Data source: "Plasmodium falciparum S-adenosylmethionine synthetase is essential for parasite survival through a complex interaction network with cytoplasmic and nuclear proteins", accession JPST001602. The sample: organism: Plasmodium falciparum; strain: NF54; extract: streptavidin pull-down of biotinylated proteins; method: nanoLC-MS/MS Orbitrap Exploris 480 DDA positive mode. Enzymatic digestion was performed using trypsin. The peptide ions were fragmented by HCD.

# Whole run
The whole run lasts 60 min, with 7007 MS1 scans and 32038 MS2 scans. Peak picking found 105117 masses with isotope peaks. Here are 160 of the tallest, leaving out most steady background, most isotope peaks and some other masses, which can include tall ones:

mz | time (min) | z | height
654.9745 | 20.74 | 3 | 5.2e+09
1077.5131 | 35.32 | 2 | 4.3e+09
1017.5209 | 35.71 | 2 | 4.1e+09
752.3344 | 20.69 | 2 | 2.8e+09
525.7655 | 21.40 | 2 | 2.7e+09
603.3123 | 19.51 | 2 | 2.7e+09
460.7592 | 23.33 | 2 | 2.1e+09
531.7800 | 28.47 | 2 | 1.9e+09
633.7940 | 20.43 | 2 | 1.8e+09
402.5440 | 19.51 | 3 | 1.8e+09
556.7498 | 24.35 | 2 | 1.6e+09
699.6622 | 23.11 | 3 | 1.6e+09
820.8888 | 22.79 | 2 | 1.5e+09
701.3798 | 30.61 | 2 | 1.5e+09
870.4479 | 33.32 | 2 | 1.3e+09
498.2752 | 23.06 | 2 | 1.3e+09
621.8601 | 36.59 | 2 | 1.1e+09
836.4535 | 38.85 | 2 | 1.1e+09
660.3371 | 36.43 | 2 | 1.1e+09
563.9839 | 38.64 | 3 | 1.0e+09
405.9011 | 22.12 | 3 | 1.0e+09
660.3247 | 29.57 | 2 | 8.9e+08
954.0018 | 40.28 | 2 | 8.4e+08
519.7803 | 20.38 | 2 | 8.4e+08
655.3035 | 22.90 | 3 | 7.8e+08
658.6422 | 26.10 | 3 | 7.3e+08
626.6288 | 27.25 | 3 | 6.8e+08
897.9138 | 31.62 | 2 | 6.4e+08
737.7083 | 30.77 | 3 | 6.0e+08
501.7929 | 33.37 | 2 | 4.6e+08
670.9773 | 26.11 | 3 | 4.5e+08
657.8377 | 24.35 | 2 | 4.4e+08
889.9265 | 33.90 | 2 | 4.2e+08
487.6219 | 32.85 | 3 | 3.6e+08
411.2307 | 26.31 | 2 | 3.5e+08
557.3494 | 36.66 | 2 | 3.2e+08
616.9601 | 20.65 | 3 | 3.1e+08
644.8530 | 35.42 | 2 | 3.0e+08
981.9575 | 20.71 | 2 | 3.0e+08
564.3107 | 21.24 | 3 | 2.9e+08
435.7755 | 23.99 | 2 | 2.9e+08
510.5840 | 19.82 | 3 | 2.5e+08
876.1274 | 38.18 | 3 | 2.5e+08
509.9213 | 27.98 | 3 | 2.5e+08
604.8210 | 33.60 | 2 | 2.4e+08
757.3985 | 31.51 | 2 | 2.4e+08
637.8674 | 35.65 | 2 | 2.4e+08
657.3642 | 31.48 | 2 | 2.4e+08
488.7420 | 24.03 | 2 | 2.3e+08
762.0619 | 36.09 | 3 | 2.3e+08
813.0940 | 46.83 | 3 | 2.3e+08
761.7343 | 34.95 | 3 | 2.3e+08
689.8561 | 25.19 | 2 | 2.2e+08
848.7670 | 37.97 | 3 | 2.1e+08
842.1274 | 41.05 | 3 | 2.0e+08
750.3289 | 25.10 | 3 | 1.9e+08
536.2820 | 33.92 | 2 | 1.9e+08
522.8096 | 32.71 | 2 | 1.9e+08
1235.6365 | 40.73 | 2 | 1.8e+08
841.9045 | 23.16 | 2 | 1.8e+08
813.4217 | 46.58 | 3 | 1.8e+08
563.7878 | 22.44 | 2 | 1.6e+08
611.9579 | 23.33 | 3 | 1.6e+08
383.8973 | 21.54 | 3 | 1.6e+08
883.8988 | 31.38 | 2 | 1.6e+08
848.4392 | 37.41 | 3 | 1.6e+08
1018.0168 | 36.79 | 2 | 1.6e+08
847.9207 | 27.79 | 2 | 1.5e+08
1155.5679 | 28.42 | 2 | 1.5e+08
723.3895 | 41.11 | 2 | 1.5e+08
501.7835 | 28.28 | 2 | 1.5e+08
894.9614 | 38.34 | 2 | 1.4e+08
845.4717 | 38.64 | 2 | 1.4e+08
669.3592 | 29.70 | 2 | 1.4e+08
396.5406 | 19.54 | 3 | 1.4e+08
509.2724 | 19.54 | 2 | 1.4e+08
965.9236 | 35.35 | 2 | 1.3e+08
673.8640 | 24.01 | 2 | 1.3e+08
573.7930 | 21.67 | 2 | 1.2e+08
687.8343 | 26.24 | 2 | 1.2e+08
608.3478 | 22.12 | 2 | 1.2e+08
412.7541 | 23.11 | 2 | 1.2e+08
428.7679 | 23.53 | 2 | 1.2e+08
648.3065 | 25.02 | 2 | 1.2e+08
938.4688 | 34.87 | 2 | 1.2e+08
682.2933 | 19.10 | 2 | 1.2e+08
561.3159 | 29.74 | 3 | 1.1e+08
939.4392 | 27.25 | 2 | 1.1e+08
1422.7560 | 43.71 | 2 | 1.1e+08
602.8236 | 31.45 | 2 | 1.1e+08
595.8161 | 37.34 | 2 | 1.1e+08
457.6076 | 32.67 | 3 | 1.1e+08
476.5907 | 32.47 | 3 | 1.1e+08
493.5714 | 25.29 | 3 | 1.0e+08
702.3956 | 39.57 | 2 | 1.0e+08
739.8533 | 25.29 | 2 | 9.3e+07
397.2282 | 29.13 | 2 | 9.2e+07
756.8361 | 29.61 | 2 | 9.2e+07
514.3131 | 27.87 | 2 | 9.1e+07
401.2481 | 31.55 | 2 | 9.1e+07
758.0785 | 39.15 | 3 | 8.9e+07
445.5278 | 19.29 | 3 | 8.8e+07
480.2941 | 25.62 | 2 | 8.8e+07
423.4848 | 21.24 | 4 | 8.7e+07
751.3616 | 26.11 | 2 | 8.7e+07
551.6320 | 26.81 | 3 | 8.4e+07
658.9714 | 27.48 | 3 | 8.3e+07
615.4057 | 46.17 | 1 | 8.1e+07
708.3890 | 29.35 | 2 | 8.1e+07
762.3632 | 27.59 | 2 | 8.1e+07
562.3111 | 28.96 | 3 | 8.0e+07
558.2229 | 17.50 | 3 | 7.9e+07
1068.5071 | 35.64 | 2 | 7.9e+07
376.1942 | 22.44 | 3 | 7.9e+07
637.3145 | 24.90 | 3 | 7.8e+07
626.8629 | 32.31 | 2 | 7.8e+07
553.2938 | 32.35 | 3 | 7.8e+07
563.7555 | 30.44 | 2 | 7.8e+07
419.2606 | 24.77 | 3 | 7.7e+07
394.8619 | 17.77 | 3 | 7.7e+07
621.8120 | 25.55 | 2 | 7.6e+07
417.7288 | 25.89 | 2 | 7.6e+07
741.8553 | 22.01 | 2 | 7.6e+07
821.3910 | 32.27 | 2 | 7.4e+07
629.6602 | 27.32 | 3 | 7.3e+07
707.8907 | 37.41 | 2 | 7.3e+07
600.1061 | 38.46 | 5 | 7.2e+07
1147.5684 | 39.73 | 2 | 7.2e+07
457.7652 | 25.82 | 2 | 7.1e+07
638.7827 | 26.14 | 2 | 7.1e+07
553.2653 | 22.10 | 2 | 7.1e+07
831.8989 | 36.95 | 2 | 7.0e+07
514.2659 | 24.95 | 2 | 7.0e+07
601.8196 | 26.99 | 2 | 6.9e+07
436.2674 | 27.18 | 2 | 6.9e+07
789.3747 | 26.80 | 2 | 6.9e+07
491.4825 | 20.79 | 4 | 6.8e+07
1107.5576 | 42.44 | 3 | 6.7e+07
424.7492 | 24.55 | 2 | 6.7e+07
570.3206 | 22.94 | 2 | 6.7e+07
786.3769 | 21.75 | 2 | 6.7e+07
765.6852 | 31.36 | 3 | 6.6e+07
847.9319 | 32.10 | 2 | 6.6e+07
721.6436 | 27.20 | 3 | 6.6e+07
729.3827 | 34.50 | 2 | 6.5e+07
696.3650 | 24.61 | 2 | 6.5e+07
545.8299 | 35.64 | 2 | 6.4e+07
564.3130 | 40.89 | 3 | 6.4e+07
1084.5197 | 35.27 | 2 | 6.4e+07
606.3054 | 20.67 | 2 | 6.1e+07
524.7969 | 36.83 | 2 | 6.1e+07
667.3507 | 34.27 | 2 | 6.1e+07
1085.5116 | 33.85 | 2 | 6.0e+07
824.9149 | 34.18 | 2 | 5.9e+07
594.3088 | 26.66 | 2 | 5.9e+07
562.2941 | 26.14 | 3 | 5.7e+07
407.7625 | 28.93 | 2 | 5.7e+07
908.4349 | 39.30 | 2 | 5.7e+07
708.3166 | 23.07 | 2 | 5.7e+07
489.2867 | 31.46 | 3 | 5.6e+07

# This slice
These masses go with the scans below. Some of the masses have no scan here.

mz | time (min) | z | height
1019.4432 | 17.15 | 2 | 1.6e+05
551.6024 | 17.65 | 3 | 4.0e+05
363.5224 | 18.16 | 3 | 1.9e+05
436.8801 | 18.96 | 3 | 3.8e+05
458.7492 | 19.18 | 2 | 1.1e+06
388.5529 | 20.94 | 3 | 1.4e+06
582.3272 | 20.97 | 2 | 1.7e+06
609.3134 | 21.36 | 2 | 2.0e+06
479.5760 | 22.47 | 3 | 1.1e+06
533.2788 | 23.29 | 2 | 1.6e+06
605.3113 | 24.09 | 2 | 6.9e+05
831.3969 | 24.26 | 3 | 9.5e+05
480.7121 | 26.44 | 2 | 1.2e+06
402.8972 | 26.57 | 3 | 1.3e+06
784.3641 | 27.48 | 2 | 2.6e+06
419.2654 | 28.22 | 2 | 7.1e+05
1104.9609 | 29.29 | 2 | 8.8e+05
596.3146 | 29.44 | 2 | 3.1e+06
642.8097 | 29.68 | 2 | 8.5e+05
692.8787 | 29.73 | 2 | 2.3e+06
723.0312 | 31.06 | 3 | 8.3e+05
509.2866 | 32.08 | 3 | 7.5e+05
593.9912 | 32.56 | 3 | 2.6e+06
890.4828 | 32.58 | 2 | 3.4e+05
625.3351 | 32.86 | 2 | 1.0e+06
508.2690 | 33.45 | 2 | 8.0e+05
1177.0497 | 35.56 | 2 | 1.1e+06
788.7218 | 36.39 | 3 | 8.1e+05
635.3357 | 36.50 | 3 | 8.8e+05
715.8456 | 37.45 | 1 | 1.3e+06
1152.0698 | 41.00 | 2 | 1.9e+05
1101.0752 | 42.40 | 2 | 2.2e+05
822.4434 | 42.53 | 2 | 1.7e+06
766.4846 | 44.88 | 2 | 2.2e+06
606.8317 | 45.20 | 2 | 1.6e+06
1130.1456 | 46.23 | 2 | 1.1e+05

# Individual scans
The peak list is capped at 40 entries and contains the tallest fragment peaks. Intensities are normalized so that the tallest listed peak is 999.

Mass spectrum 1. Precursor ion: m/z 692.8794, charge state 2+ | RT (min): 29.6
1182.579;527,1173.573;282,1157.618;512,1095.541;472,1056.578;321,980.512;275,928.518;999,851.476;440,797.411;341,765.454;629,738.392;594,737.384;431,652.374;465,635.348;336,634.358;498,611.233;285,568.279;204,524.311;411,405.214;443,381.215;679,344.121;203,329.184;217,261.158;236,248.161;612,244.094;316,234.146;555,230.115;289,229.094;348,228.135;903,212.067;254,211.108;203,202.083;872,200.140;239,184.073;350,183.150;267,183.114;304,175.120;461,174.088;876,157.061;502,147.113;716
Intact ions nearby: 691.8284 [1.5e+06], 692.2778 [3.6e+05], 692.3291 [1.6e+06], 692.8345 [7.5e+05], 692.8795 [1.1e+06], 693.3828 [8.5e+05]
Best hit: INTQYIQYITK (99%)
Fragment matches: [(147.113, "y(1)"), (200.140, "a(2)"), (211.108, "b(2)-NH3"), (228.135, "b(2)"), (248.161, "y(2)"), (329.184, "b(3)"), (405.214, "int(QYI)"), (524.311, "y(4)"), (568.279, "int(YIQY)"), (634.358, "y(5)-H2O"), (635.348, "y(5)-NH3"), (652.374, "y(5)"), (765.454, "y(6)"), (928.518, "y(7)"), (1056.578, "y(8)"), (1157.618, "y(9)")]

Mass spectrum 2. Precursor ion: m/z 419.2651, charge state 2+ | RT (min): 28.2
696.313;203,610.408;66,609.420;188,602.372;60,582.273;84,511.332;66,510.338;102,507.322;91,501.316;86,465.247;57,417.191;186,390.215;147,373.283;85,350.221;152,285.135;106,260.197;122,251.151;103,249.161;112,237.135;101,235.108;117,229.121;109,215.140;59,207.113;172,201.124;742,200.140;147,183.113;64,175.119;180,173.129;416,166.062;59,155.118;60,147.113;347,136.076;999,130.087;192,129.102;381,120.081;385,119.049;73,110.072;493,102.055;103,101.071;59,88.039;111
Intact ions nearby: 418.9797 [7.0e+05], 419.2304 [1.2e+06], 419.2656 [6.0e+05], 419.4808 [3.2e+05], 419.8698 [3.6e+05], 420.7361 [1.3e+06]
Best hit: DIVHLLK (98%)
Fragment matches: [(88.039, "a(1)"), (110.072, "immonium H"), (129.102, "y(1)-H2O"), (130.087, "y(1)-NH3"), (147.113, "y(1)"), (201.124, "a(2)"), (229.121, "b(2)"), (260.197, "y(2)"), (350.221, "int(IVH)"), (373.283, "y(3)"), (465.247, "b(4)"), (510.338, "y(4)")]

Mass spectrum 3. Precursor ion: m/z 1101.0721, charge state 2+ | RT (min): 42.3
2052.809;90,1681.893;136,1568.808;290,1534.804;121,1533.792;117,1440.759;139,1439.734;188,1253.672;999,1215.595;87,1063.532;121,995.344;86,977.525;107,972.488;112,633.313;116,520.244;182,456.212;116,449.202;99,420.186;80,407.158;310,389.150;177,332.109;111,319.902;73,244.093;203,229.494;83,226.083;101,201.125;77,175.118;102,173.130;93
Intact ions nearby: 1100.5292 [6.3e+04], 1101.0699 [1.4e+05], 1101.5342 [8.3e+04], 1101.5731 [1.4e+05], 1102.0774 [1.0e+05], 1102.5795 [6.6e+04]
Best hit: ENYLIESVPAIQYPYVFR (90%)
Fragment matches: [(175.118, "y(1)"), (226.083, "b(2)-H2O"), (244.093, "b(2)"), (389.150, "b(3)-H2O"), (407.158, "b(3)"), (520.244, "b(4)"), (633.313, "b(5)"), (972.488, "y(7)"), (1253.672, "y(10)"), (1568.808, "y(13)"), (1681.893, "y(14)")]

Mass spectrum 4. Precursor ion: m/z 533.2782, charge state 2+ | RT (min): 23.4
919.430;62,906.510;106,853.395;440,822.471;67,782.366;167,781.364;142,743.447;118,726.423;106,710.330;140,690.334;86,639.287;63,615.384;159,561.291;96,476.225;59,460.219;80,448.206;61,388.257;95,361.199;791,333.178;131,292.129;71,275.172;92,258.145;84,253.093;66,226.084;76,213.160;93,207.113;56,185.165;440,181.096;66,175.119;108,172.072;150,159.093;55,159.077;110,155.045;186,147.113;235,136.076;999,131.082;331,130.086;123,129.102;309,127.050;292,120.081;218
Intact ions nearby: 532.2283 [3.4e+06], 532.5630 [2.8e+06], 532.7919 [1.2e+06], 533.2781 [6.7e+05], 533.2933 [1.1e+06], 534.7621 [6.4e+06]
Best hit: VIYELDGEK (99%)
Fragment matches: [(129.102, "y(1)-H2O"), (130.086, "y(1)-NH3"), (136.076, "immonium Y"), (147.113, "y(1)"), (185.165, "a(2)"), (213.160, "b(2)"), (258.145, "y(2)-H2O"), (333.178, "y(3)"), (448.206, "y(4)"), (561.291, "y(5)"), (690.334, "y(6)"), (853.395, "y(7)")]
Probably mixed in: GNENFDHAAYDWR/3 at m/z 532.23, with b(2) 172.072, y(1) 175.119, y(2) 361.199, y(3) 476.225, y(4) 639.287, y(5) 710.330, y(6) 781.364

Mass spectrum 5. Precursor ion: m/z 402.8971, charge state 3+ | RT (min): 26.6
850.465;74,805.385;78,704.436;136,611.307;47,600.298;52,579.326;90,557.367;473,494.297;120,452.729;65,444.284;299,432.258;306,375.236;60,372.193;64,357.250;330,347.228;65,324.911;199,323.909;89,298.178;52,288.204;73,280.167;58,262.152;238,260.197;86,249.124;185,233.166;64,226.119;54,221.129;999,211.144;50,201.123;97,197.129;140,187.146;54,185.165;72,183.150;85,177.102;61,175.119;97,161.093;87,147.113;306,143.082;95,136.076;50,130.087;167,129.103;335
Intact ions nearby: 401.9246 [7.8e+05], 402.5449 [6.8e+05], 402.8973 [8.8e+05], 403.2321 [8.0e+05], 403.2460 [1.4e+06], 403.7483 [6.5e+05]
Best hit: IDKNEIFSIK (99%)
Fragment matches: [(129.103, "y(1)-H2O"), (130.087, "y(1)-NH3"), (147.113, "y(1)"), (201.123, "a(2)"), (260.197, "y(2)"), (347.228, "y(3)"), (494.297, "y(4)"), (600.298, "b(5)"), (850.465, "y(7)")]

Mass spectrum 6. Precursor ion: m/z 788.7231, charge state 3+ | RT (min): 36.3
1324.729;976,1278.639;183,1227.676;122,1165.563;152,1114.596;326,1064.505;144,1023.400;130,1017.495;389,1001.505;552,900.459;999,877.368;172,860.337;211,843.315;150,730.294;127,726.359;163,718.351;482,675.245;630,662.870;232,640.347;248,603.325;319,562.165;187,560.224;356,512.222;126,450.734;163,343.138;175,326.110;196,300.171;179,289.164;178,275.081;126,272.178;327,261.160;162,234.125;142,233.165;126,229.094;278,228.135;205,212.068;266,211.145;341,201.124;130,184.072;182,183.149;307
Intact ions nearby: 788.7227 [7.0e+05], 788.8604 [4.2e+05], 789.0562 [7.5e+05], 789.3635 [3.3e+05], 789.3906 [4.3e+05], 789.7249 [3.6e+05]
Best hit: NNNC(+57.02)LNFYPLLTPYHNIEK (99%)
Fragment matches: [(183.149, "int(PL-CO)"), (211.145, "int(PL)"), (212.068, "b(2)-NH3"), (228.135, "int(LN)"), (229.094, "b(2)"), (275.081, "int(NC(+57.02))"), (326.110, "b(3)-NH3"), (343.138, "b(3)"), (450.734, "y(7)++"), (640.347, "y(5)"), (662.870, "y(11)++"), (730.294, "b(6)"), (860.337, "b(7)-NH3"), (877.368, "b(7)"), (900.459, "y(7)"), (1001.505, "y(8)"), (1023.400, "b(8)-NH3"), (1114.596, "y(9)"), (1227.676, "y(10)"), (1324.729, "y(11)")]

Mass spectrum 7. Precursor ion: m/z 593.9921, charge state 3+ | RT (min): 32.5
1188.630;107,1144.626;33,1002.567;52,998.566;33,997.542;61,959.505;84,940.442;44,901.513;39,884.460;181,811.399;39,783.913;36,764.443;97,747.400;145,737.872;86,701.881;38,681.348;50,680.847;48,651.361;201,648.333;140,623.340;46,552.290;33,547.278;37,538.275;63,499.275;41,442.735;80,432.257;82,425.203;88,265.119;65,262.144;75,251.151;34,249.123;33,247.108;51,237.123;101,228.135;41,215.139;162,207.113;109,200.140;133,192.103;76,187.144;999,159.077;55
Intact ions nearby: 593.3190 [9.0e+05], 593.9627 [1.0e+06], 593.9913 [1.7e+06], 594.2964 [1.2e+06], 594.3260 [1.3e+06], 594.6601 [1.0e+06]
Best hit: TIYTIGETHILIYDK (99%)
Fragment matches: [(187.144, "a(2)"), (215.139, "b(2)"), (237.123, "int(YT-CO)"), (247.108, "int(YT-H2O)"), (251.151, "int(HI)"), (262.144, "y(2)"), (265.119, "int(YT)"), (425.203, "y(3)"), (651.361, "y(5)"), (701.881, "y(12)++"), (764.443, "y(6)"), (901.513, "y(7)"), (1002.567, "y(8)"), (1188.630, "y(10)")]

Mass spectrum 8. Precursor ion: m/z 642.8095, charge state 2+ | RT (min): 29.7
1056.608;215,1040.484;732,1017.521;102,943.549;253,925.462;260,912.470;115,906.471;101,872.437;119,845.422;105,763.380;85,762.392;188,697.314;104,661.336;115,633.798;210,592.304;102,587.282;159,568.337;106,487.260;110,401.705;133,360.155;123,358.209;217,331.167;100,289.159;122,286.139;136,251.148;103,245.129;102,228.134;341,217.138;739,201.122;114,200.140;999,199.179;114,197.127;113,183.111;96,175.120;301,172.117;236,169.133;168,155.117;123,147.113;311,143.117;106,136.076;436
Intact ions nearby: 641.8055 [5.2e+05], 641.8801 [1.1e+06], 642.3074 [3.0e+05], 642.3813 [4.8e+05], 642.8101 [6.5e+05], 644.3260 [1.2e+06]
Best hit: MIDYTNMLQR (99%)
Fragment matches: [(136.076, "immonium Y"), (175.120, "y(1)"), (217.138, "a(2)"), (245.129, "b(2)"), (360.155, "b(3)"), (633.798, "p-H2O++"), (661.336, "y(5)"), (762.392, "y(6)"), (925.462, "y(7)"), (1040.484, "y(8)")]

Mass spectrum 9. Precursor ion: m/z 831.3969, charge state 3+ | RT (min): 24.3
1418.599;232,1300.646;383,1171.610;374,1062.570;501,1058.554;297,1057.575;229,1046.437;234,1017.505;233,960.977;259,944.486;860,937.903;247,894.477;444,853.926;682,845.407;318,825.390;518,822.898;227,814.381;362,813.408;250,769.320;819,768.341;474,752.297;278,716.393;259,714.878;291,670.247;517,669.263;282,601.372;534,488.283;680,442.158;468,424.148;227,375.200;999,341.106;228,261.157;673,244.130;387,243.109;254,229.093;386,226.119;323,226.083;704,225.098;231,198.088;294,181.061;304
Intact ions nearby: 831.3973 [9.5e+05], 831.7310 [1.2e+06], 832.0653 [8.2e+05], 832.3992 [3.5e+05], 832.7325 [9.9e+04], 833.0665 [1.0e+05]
Best hit: QNDTNNVYDKENLNNDLLNNK (99%)
Fragment matches: [(225.098, "b(2)-H2O"), (226.083, "b(2)-NH3"), (229.093, "int(NN)"), (243.109, "b(2)"), (244.130, "y(2)-NH3"), (261.157, "y(2)"), (341.106, "b(3)-NH3"), (375.200, "y(3)"), (442.158, "b(4)-NH3"), (488.283, "y(4)"), (601.372, "y(5)"), (669.263, "b(6)-H2O"), (670.247, "b(6)-NH3"), (714.878, "y(12)++"), (716.393, "y(6)"), (768.341, "b(7)-H2O"), (769.320, "b(7)-NH3"), (813.408, "y(7)-NH3"), (825.390, "p-H2O+++"), (845.407, "y(14)-NH3++"), (853.926, "y(14)++"), (937.903, "b(16)-NH3++"), (944.486, "y(8)"), (1017.505, "y(17)++"), (1046.437, "b(9)-H2O"), (1057.575, "y(9)"), (1171.610, "y(10)"), (1300.646, "y(11)"), (1418.599, "b(12)-NH3")]

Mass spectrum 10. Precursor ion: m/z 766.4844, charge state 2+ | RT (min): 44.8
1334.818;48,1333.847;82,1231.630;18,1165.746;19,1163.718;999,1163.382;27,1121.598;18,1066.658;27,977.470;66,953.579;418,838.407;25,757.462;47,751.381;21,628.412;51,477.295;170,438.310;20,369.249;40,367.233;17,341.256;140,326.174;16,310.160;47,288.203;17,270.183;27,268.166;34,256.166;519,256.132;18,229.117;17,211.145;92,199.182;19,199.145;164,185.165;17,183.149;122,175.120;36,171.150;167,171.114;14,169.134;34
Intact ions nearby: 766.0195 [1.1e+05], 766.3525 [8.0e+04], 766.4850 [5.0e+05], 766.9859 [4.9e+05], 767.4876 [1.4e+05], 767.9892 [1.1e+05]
Best hit: VVGLPLPVENIIIR (99%)
Fragment matches: [(171.114, "int(GL)"), (171.150, "a(2)"), (175.120, "y(1)"), (183.149, "int(LP-CO)"), (199.145, "b(2)"), (211.145, "int(LP)"), (229.117, "int(VE)"), (256.166, "b(3)"), (268.166, "int(GLP)"), (270.183, "int(VGL)"), (288.203, "y(2)"), (326.174, "int(PVE)"), (341.256, "a(4)"), (367.233, "int(VGLP)"), (369.249, "b(4)"), (477.295, "y(8)++"), (628.412, "y(5)"), (757.462, "y(6)"), (953.579, "y(8)"), (1066.658, "y(9)"), (1163.718, "y(10)")]

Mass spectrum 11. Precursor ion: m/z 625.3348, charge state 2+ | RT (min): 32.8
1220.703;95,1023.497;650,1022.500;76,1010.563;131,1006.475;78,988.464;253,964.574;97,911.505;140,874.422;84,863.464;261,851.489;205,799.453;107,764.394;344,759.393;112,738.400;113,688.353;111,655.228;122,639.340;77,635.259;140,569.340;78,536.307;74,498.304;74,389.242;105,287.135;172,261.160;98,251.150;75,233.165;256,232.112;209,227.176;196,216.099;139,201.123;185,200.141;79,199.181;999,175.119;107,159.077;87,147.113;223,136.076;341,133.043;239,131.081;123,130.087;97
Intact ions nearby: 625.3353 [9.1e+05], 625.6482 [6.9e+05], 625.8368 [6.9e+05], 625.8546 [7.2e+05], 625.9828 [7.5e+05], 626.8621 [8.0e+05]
Best hit: LIC(+57.02)VNNFLEK (99%)
Fragment matches: [(130.087, "y(1)-NH3"), (133.043, "immonium C(cam)"), (147.113, "y(1)"), (199.181, "a(2)"), (227.176, "b(2)"), (233.165, "int(FL-CO)"), (261.160, "int(FL)"), (389.242, "y(3)"), (536.307, "y(4)"), (764.394, "y(6)"), (863.464, "y(7)"), (1006.475, "y(8)-NH3"), (1023.497, "y(8)")]

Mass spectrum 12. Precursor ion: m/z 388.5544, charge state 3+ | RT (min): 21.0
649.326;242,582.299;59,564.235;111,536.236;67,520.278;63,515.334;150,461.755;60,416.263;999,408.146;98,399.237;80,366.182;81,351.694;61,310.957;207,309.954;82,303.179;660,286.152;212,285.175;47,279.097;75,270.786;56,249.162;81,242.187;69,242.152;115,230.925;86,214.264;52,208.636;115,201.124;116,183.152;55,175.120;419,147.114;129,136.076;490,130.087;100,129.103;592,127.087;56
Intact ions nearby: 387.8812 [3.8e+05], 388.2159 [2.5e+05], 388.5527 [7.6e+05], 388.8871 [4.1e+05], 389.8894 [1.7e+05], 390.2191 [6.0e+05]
Best hit: LKYDEVIQR (98%)
Fragment matches: [(136.076, "immonium Y"), (175.120, "y(1)"), (208.636, "y(3)++"), (242.152, "int(IQ)"), (242.187, "b(2)"), (279.097, "int(YD)"), (286.152, "y(2)-NH3"), (303.179, "y(2)"), (366.182, "b(6)-NH3++"), (399.237, "y(3)-NH3"), (416.263, "y(3)"), (515.334, "y(4)"), (520.278, "b(4)"), (536.236, "int(KYDE)"), (649.326, "b(5)")]

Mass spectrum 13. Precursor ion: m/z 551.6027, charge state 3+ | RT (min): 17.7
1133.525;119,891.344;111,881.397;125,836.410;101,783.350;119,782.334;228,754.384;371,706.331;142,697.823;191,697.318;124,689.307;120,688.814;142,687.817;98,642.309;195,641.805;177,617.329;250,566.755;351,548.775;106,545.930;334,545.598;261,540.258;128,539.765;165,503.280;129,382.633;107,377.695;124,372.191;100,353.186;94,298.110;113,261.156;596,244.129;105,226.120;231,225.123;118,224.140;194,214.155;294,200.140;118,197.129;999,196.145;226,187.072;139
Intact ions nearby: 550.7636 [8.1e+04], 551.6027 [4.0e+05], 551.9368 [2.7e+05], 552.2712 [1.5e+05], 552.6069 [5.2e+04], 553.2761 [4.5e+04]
Best hit: QLEGEENVHNIENK (99%)
Fragment matches: [(187.072, "int(EG)"), (214.155, "a(2)"), (224.140, "b(2)-H2O"), (225.123, "b(2)-NH3"), (244.129, "y(2)-NH3"), (261.156, "y(2)"), (353.186, "b(3)-H2O"), (372.191, "y(3)-H2O"), (377.695, "y(6)++"), (503.280, "y(4)"), (539.765, "y(9)-H2O++"), (540.258, "y(9)-NH3++"), (545.598, "p-H2O+++"), (545.930, "p-NH3+++"), (548.775, "y(9)++"), (566.755, "b(10)-H2O++"), (617.329, "y(5)"), (641.805, "y(11)++"), (642.309, "y(11)++ isotope"), (687.817, "b(12)-H2O++"), (697.318, "y(12)-H2O++"), (697.823, "y(12)-NH3++"), (706.331, "y(12)++"), (754.384, "y(6)"), (782.334, "b(7)-H2O"), (881.397, "b(8)-H2O")]

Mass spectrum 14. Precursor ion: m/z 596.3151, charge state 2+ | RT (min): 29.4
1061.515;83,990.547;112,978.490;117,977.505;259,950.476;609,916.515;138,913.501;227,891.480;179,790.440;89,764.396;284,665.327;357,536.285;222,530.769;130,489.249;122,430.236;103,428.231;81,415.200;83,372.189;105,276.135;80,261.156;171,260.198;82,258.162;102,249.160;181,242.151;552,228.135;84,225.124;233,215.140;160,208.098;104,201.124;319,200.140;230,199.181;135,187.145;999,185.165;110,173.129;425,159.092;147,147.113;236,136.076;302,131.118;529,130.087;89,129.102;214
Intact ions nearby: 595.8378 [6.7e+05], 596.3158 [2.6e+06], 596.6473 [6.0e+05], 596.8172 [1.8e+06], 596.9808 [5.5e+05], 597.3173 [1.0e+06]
Best hit: LQWVEFQNK (99%)
Fragment matches: [(129.102, "y(1)-H2O"), (130.087, "y(1)-NH3"), (147.113, "y(1)"), (159.092, "immonium W"), (225.124, "b(2)-NH3"), (242.151, "b(2)"), (261.156, "y(2)"), (372.189, "y(3)-NH3"), (415.200, "int(WVE)"), (428.231, "b(3)"), (530.769, "y(8)-H2O++"), (536.285, "y(4)"), (665.327, "y(5)"), (764.396, "y(6)"), (950.476, "y(7)"), (1061.515, "y(8)-NH3")]

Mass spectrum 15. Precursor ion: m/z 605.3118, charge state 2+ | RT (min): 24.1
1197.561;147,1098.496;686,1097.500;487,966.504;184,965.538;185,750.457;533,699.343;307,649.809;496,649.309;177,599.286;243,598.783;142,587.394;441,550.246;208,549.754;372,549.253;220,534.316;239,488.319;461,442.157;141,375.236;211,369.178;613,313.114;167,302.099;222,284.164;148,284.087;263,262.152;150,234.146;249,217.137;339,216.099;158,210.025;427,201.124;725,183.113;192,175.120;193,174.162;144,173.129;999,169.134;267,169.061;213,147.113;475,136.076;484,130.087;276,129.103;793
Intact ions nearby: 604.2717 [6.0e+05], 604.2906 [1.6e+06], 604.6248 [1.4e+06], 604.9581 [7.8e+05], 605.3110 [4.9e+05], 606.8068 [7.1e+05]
Best hit: EDSQYVIISR (99%)
Fragment matches: [(136.076, "immonium Y"), (175.120, "y(1)"), (262.152, "y(2)"), (375.236, "y(3)"), (442.157, "b(4)-H2O"), (488.319, "y(4)"), (587.394, "y(5)"), (750.457, "y(6)"), (965.538, "y(8)")]

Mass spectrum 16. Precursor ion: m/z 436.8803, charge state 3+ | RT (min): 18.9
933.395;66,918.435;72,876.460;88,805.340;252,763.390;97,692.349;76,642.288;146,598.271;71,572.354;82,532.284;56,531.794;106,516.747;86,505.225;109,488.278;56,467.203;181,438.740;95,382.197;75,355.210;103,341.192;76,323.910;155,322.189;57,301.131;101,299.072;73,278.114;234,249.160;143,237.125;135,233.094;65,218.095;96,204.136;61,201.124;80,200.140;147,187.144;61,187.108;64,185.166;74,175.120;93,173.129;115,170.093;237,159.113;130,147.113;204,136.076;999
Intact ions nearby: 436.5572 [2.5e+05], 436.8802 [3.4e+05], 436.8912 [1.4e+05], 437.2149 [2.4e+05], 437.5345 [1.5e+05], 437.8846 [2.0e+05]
Best hit: IYNIYHDNEK (99%)
Fragment matches: [(136.076, "immonium Y"), (147.113, "y(1)"), (249.160, "a(2)"), (505.225, "y(4)"), (516.747, "y(8)++"), (598.271, "y(9)++"), (642.288, "y(5)"), (805.340, "y(6)"), (918.435, "y(7)")]

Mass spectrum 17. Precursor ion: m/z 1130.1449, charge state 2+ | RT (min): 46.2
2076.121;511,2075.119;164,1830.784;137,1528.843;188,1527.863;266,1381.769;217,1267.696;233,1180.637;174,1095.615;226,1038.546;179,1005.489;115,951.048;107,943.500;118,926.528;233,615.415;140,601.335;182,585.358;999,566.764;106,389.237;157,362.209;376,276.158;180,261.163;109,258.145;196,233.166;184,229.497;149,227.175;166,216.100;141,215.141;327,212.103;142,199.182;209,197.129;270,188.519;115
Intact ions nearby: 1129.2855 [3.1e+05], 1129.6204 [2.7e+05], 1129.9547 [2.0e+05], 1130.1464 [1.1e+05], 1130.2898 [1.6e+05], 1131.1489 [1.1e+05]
Best hit: TLFIGSIFINNINQVPVIEK (90%)
Fragment matches: [(197.129, "b(2)-H2O"), (215.141, "b(2)"), (258.145, "y(2)-H2O"), (276.158, "y(2)"), (362.209, "b(3)"), (389.237, "y(3)"), (585.358, "y(5)"), (601.335, "b(6)-H2O"), (926.528, "y(8)"), (1267.696, "y(11)"), (1527.863, "y(13)")]

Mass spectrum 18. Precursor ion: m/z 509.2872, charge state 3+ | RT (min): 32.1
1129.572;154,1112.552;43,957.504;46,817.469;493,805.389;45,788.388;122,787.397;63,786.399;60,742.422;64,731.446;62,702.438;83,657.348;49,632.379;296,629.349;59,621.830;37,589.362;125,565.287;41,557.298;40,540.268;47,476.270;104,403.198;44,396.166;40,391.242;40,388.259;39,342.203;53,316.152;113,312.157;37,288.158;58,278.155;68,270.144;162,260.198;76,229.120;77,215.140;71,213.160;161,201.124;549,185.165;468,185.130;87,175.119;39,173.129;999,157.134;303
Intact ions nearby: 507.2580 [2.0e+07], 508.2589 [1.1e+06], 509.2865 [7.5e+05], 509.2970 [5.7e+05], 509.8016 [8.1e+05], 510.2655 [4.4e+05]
Best hit: VIAIGDNTITHLMK (99%)
Fragment matches: [(185.165, "a(2)"), (213.160, "b(2)"), (278.155, "y(2)"), (391.242, "y(3)"), (565.287, "y(10)++"), (621.830, "y(11)++"), (629.349, "y(5)"), (657.348, "y(12)++"), (742.422, "y(6)"), (957.504, "y(8)"), (1112.552, "y(10)-NH3"), (1129.572, "y(10)")]
Probably mixed in: SSLVPFIQK/2 at m/z 509.80, with b(3) 288.158, y(3) 388.259, y(5) 632.379, y(6) 731.446

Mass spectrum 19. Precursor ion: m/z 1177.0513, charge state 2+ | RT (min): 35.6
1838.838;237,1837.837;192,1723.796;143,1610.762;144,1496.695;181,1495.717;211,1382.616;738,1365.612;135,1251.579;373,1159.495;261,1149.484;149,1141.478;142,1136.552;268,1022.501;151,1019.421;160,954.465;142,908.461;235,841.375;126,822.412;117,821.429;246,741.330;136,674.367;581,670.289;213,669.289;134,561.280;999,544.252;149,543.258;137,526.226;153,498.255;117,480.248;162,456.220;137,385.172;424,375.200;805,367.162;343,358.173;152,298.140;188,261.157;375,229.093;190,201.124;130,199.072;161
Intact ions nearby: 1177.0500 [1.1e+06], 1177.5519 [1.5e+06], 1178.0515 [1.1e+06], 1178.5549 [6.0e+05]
Best hit: ESVSLNNNIMDNNSFLWNNK (99%)
Fragment matches: [(199.072, "b(2)-H2O"), (201.124, "int(SL)"), (229.093, "int(NN)"), (261.157, "y(2)"), (298.140, "b(3)-H2O"), (358.173, "y(3)-NH3"), (375.200, "y(3)"), (385.172, "b(4)-H2O"), (456.220, "int(LNNN)"), (498.255, "b(5)-H2O"), (544.252, "y(4)-NH3"), (561.280, "y(4)"), (674.367, "y(5)"), (821.429, "y(6)"), (841.375, "b(8)-NH3"), (908.461, "y(7)"), (954.465, "b(9)-NH3"), (1022.501, "y(8)"), (1136.552, "y(9)"), (1251.579, "y(10)"), (1365.612, "y(11)-NH3"), (1382.616, "y(11)"), (1495.717, "y(12)"), (1723.796, "y(14)"), (1837.837, "y(15)"), (1838.838, "y(15) isotope")]

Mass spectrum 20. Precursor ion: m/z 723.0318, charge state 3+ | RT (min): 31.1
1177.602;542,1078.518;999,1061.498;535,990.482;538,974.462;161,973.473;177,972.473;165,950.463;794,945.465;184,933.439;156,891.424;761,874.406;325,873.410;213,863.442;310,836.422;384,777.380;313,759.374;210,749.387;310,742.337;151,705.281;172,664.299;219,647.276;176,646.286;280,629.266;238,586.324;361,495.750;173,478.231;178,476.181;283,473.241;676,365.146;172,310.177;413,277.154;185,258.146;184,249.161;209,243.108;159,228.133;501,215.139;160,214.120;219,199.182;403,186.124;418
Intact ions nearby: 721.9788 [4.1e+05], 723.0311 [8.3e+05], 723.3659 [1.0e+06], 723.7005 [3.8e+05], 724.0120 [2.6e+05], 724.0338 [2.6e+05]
Best hit: EKENYINVVQNSYLYYK (99%)
Fragment matches: [(186.124, "int(NV-CO)"), (214.120, "int(NV)"), (228.133, "int(IN)"), (243.108, "int(QN)"), (249.161, "int(YI-CO)"), (258.146, "b(2)"), (277.154, "int(YI)"), (310.177, "y(2)"), (365.146, "int(NSY)"), (473.241, "y(3)"), (478.231, "int(NSYL)"), (495.750, "b(8)++"), (586.324, "y(4)"), (646.286, "b(5)-H2O"), (647.276, "b(5)-NH3"), (664.299, "b(5)"), (749.387, "y(5)"), (759.374, "b(6)-H2O"), (777.380, "b(6)"), (836.422, "y(6)"), (873.410, "b(7)-H2O"), (874.406, "b(7)-NH3"), (891.424, "b(7)"), (933.439, "y(7)-NH3"), (950.463, "y(7)"), (972.473, "b(8)-H2O"), (973.473, "b(8)-NH3"), (990.482, "b(8)"), (1061.498, "y(8)-NH3"), (1078.518, "y(8)"), (1177.602, "y(9)")]

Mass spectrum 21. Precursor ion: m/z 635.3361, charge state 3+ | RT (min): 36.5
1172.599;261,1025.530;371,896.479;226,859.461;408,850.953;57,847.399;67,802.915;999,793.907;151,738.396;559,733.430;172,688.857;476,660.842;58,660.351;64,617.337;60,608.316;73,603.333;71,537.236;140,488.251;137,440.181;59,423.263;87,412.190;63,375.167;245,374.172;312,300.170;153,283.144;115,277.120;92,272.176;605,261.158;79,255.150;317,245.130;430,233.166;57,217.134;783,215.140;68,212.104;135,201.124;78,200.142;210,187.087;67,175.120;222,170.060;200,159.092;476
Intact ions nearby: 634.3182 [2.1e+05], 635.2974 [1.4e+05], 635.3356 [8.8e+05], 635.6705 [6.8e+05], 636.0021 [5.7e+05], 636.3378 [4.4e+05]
Best hit: WLEVGNSGIFRPEMLR (90%)
Fragment matches: [(159.092, "immonium W"), (175.120, "y(1)"), (233.166, "int(IF-CO)"), (261.158, "int(IF)"), (272.176, "a(2)"), (300.170, "b(2)"), (603.333, "y(10)++"), (660.351, "y(11)++"), (688.857, "y(12)++"), (738.396, "y(13)++"), (793.907, "y(14)-H2O++"), (802.915, "y(14)++"), (850.953, "y(15)-NH3++"), (859.461, "y(15)++")]

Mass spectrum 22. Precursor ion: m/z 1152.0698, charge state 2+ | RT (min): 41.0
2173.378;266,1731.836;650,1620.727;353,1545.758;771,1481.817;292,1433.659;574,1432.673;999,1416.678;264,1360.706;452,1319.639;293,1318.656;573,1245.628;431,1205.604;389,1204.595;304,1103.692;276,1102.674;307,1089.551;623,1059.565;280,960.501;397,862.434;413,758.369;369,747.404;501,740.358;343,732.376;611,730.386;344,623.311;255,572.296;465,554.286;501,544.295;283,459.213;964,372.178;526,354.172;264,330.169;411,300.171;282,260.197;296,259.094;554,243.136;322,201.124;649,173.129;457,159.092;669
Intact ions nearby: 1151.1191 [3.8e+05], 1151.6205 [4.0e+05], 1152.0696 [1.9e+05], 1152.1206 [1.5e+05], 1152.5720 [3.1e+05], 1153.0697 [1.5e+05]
Best hit: SLEELWLNNN(+0.98)NIDNLEMIK (90%)
Fragment matches: [(159.092, "immonium W"), (173.129, "a(2)"), (201.124, "b(2)"), (243.136, "int(LE)"), (259.094, "int(EE)"), (260.197, "y(2)"), (300.171, "int(LW)"), (330.169, "b(3)"), (372.178, "int(LEE)"), (459.213, "b(4)"), (544.295, "a(5)"), (554.286, "b(5)-H2O"), (572.296, "b(5)"), (730.386, "y(6)-NH3"), (740.358, "b(6)-H2O"), (747.404, "y(6)"), (758.369, "b(6)"), (862.434, "y(7)"), (1089.551, "y(9)"), (1204.595, "y(10)"), (1205.604, "y(10) isotope"), (1318.656, "y(11)"), (1432.673, "y(12)"), (1545.758, "y(13)"), (1731.836, "y(14)")]

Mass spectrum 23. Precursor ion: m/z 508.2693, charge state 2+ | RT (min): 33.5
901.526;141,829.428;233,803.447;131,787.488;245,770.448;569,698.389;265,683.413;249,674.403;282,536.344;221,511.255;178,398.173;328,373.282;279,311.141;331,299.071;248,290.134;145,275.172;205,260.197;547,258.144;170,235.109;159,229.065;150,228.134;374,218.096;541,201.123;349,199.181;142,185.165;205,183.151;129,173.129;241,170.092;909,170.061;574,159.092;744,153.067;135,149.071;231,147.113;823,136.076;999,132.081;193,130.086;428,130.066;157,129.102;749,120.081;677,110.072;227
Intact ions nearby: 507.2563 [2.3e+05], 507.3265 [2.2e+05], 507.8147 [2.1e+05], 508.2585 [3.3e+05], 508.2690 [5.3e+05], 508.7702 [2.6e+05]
Best hit: NMSFYILK (99%)
Fragment matches: [(120.081, "immonium F"), (129.102, "y(1)-H2O"), (130.086, "y(1)-NH3"), (136.076, "immonium Y"), (147.113, "y(1)"), (218.096, "a(2)"), (229.065, "b(2)-NH3"), (260.197, "y(2)"), (373.282, "y(3)"), (398.173, "int(SFY)"), (511.255, "int(SFYI)"), (536.344, "y(4)"), (683.413, "y(5)"), (770.448, "y(6)")]

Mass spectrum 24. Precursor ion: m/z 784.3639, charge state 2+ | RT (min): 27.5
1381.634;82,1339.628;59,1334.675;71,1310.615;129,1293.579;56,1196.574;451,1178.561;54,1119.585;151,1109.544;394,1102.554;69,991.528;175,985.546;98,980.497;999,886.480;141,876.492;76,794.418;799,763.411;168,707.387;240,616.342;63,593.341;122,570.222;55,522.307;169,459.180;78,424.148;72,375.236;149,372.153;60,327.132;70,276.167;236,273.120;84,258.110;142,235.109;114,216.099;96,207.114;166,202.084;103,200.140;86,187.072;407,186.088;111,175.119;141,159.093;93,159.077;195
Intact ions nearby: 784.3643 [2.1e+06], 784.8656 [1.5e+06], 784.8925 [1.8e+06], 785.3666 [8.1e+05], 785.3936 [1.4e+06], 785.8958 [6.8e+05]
Best hit: GEANSEWSNAFVTR (99%)
Fragment matches: [(159.077, "a(2)"), (159.093, "immonium W"), (175.119, "y(1)"), (186.088, "int(AN)"), (187.072, "b(2)"), (202.084, "int(NS)"), (258.110, "b(3)"), (273.120, "int(ANS)"), (276.167, "y(2)"), (372.153, "b(4)"), (375.236, "y(3)"), (459.180, "b(5)"), (522.307, "y(4)"), (570.222, "b(6)-H2O"), (593.341, "y(5)"), (707.387, "y(6)"), (794.418, "y(7)"), (980.497, "y(8)"), (1109.544, "y(9)"), (1178.561, "y(10)-H2O"), (1196.574, "y(10)"), (1293.579, "y(11)-NH3"), (1310.615, "y(11)")]
Probably mixed in: YASQQDIFNNLQK/2 at m/z 784.89, with b(2) 235.109, y(5) 616.342, y(6) 763.411, y(7) 876.492, y(8) 991.528, y(9) 1119.585, y(11) 1334.675

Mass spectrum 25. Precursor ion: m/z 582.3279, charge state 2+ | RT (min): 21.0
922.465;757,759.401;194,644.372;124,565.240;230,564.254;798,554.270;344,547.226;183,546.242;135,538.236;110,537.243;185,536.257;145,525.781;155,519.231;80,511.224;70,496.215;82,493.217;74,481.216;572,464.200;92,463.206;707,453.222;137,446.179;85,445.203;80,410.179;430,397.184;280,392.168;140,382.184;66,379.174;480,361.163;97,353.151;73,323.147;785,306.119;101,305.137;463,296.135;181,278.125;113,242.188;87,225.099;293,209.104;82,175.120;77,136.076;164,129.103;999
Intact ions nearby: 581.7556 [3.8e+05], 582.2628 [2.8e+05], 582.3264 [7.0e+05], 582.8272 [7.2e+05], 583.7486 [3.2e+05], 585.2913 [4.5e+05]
Best hit: LKYDEVIQR (95%)
Fragment matches: [(136.076, "immonium Y"), (175.120, "y(1)"), (242.188, "b(2)"), (453.222, "y(7)-NH3++"), (525.781, "y(8)++"), (644.372, "y(5)"), (759.401, "y(6)"), (922.465, "y(7)")]

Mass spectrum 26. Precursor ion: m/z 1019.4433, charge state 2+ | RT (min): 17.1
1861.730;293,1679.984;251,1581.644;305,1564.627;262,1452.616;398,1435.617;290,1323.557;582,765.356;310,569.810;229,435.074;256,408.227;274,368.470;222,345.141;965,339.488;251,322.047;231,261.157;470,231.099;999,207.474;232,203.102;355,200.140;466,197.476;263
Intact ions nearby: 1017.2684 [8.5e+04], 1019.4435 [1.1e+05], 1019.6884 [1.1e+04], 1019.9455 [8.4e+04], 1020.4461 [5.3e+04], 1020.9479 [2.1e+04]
Best hit: TENIQENNNDTNNEFNK (90%)
Fragment matches: [(203.102, "a(2)"), (231.099, "b(2)"), (261.157, "y(2)"), (345.141, "b(3)"), (408.227, "y(3)"), (765.356, "y(6)"), (1323.557, "y(11)"), (1452.616, "y(12)")]

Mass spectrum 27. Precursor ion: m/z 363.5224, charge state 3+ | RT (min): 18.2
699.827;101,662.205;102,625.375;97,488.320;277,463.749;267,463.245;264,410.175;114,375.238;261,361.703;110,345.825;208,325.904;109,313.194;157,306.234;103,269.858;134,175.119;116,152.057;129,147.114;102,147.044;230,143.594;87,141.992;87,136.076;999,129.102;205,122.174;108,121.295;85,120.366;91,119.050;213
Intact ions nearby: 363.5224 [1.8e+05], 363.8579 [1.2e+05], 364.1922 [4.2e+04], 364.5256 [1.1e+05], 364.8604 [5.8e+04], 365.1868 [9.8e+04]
Best hit: YGENHISIR (99%)
Fragment matches: [(136.076, "immonium Y"), (175.119, "y(1)"), (313.194, "y(5)++"), (361.703, "y(6)-NH3++"), (375.238, "y(3)"), (463.245, "y(8)++"), (463.749, "y(8)++ isotope"), (488.320, "y(4)"), (625.375, "y(5)")]

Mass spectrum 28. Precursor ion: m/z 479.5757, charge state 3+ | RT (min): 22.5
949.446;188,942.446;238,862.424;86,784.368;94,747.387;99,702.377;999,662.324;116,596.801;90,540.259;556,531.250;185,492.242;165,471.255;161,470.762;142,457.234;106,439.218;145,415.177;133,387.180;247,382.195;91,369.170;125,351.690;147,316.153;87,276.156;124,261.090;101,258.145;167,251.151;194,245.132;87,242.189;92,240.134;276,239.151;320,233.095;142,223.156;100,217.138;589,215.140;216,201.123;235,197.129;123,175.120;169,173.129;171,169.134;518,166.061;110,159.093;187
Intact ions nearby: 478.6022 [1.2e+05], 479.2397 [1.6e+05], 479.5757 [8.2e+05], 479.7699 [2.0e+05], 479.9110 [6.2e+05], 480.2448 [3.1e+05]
Best hit: IMLHSDSITYEK (99%)
Fragment matches: [(217.138, "a(2)"), (245.132, "b(2)"), (258.145, "y(2)-H2O"), (276.156, "y(2)"), (316.153, "int(DSI)"), (439.218, "y(3)"), (531.250, "y(9)-H2O++"), (540.259, "y(4)"), (596.801, "y(10)++"), (662.324, "y(11)++"), (784.368, "b(7)"), (942.446, "y(8)")]

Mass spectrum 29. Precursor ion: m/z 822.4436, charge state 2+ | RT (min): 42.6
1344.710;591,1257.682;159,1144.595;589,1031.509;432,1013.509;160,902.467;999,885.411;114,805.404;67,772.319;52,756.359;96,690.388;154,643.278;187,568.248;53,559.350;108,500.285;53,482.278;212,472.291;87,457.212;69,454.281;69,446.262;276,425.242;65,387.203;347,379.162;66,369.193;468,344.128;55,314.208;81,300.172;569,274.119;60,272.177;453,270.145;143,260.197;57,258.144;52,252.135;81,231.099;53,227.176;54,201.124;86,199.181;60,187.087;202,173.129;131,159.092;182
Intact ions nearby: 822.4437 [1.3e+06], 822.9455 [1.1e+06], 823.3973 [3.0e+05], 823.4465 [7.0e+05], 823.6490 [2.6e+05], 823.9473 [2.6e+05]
Best hit: LWSIIEPDMIGEIK (99%)
Fragment matches: [(159.092, "immonium W"), (173.129, "int(SI-CO)"), (199.181, "int(II-CO)"), (201.124, "int(SI)"), (227.176, "int(II)"), (260.197, "y(2)"), (272.177, "a(2)"), (274.119, "int(WS)"), (300.172, "b(2)"), (314.208, "int(SII)"), (344.128, "int(PDM)"), (369.193, "b(3)-H2O"), (387.203, "b(3)"), (446.262, "y(4)"), (457.212, "int(PDMI)"), (472.291, "a(4)"), (482.278, "b(4)-H2O"), (500.285, "b(4)"), (559.350, "y(5)"), (643.278, "int(PDMIGE)"), (690.388, "y(6)"), (805.404, "y(7)"), (902.467, "y(8)"), (1013.509, "y(9)-H2O"), (1031.509, "y(9)"), (1144.595, "y(10)"), (1257.682, "y(11)"), (1344.710, "y(12)")]

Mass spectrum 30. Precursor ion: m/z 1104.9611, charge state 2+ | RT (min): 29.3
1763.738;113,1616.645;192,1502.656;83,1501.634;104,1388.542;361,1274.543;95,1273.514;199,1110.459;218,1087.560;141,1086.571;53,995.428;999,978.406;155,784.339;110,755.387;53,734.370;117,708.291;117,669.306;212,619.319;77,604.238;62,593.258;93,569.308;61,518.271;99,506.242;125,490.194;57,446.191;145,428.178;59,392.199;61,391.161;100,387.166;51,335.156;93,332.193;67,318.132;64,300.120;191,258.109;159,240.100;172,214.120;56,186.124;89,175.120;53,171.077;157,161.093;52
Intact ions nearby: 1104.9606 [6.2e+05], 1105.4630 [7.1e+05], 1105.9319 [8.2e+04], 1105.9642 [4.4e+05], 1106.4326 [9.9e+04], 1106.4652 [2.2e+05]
Best hit: STEQFDIDYDPNDYNNMK (99%)
Fragment matches: [(161.093, "a(2)"), (171.077, "b(2)-H2O"), (240.100, "int(EQ-H2O)"), (258.109, "int(EQ)"), (300.120, "b(3)-H2O"), (318.132, "b(3)"), (391.161, "int(QFD)"), (392.199, "y(3)"), (428.178, "b(4)-H2O"), (446.191, "b(4)"), (490.194, "int(YDPN)"), (506.242, "y(4)"), (593.258, "b(5)"), (604.238, "int(PNDYN)"), (669.306, "y(5)"), (708.291, "b(6)"), (784.339, "y(6)"), (978.406, "y(8)-NH3"), (995.428, "y(8)"), (1110.459, "y(9)"), (1273.514, "y(10)"), (1388.542, "y(11)"), (1501.634, "y(12)"), (1616.645, "y(13)"), (1763.738, "y(14)")]

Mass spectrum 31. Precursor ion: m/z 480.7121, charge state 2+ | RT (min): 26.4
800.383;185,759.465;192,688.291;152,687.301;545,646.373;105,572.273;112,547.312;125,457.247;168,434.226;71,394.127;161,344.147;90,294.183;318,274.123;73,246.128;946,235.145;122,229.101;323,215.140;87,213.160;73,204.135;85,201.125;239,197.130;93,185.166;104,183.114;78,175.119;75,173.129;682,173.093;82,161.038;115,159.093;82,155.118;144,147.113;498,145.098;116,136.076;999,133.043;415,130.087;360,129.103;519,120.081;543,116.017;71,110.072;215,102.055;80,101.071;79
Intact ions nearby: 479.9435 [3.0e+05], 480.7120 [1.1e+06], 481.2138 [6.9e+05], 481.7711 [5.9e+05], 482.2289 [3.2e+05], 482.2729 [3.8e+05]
Best hit: C(+57.02)LDDYFK (99%)
Fragment matches: [(120.081, "immonium F"), (129.103, "y(1)-H2O"), (130.087, "y(1)-NH3"), (133.043, "a(1)"), (136.076, "immonium Y"), (147.113, "y(1)"), (246.128, "a(2)"), (274.123, "b(2)"), (294.183, "y(2)"), (344.147, "int(LDD)"), (394.127, "int(DDY)"), (457.247, "y(3)"), (572.273, "y(4)"), (687.301, "y(5)"), (800.383, "y(6)")]

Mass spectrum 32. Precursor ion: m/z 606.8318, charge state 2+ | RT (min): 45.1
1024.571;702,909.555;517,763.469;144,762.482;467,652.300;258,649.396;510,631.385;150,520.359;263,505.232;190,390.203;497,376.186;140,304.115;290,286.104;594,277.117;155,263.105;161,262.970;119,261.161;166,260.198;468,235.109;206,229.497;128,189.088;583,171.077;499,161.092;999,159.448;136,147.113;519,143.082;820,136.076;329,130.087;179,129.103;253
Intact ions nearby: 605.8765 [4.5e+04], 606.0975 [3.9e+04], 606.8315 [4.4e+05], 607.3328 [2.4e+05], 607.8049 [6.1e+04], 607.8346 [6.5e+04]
Best hit: STDFLEFLLK (99%)
Fragment matches: [(129.103, "y(1)-H2O"), (130.087, "y(1)-NH3"), (147.113, "y(1)"), (161.092, "a(2)"), (171.077, "b(2)-H2O"), (189.088, "b(2)"), (235.109, "int(DF-CO)"), (260.198, "y(2)"), (261.161, "int(FL)"), (263.105, "int(DF)"), (286.104, "b(3)-H2O"), (304.115, "b(3)"), (376.186, "int(DFL)"), (390.203, "int(FLE)"), (505.232, "int(DFLE)"), (520.359, "y(4)"), (631.385, "y(5)-H2O"), (649.396, "y(5)"), (762.482, "y(6)"), (909.555, "y(7)"), (1024.571, "y(8)")]

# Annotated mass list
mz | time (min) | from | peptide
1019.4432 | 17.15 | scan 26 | TENIQENNNDTNNEFNK
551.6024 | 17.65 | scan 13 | QLEGEENVHNIENK
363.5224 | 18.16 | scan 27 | YGENHISIR
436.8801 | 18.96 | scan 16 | IYNIYHDNEK
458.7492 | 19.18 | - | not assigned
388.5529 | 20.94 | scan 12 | LKYDEVIQR
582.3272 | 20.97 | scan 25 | LKYDEVIQR
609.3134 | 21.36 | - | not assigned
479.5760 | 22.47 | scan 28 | IMLHSDSITYEK
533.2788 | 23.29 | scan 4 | VIYELDGEK
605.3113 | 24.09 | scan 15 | EDSQYVIISR
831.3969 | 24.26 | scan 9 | QNDTNNVYDKENLNNDLLNNK
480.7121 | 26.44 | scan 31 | C(+57.02)LDDYFK
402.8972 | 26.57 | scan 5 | IDKNEIFSIK
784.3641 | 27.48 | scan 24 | GEANSEWSNAFVTR
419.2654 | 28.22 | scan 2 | DIVHLLK
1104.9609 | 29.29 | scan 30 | STEQFDIDYDPNDYNNMK
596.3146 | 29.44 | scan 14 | LQWVEFQNK
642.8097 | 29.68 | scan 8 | MIDYTNMLQR
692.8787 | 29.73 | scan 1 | INTQYIQYITK
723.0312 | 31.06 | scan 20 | EKENYINVVQNSYLYYK
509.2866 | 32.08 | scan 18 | VIAIGDNTITHLMK
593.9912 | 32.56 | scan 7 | TIYTIGETHILIYDK
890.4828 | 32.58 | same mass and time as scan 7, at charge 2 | TIYTIGETHILIYDK
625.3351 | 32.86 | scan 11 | LIC(+57.02)VNNFLEK
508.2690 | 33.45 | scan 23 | NMSFYILK
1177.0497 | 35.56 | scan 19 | ESVSLNNNIMDNNSFLWNNK
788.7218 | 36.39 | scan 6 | NNNC(+57.02)LNFYPLLTPYHNIEK
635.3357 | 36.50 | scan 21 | WLEVGNSGIFRPEMLR
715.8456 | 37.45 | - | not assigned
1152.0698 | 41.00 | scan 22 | SLEELWLNNN(+0.98)NIDNLEMIK
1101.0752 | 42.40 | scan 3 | ENYLIESVPAIQYPYVFR
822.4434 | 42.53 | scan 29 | LWSIIEPDMIGEIK
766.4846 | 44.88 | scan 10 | VVGLPLPVENIIIR
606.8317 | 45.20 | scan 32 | STDFLEFLLK
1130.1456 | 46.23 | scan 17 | TLFIGSIFINNINQVPVIEK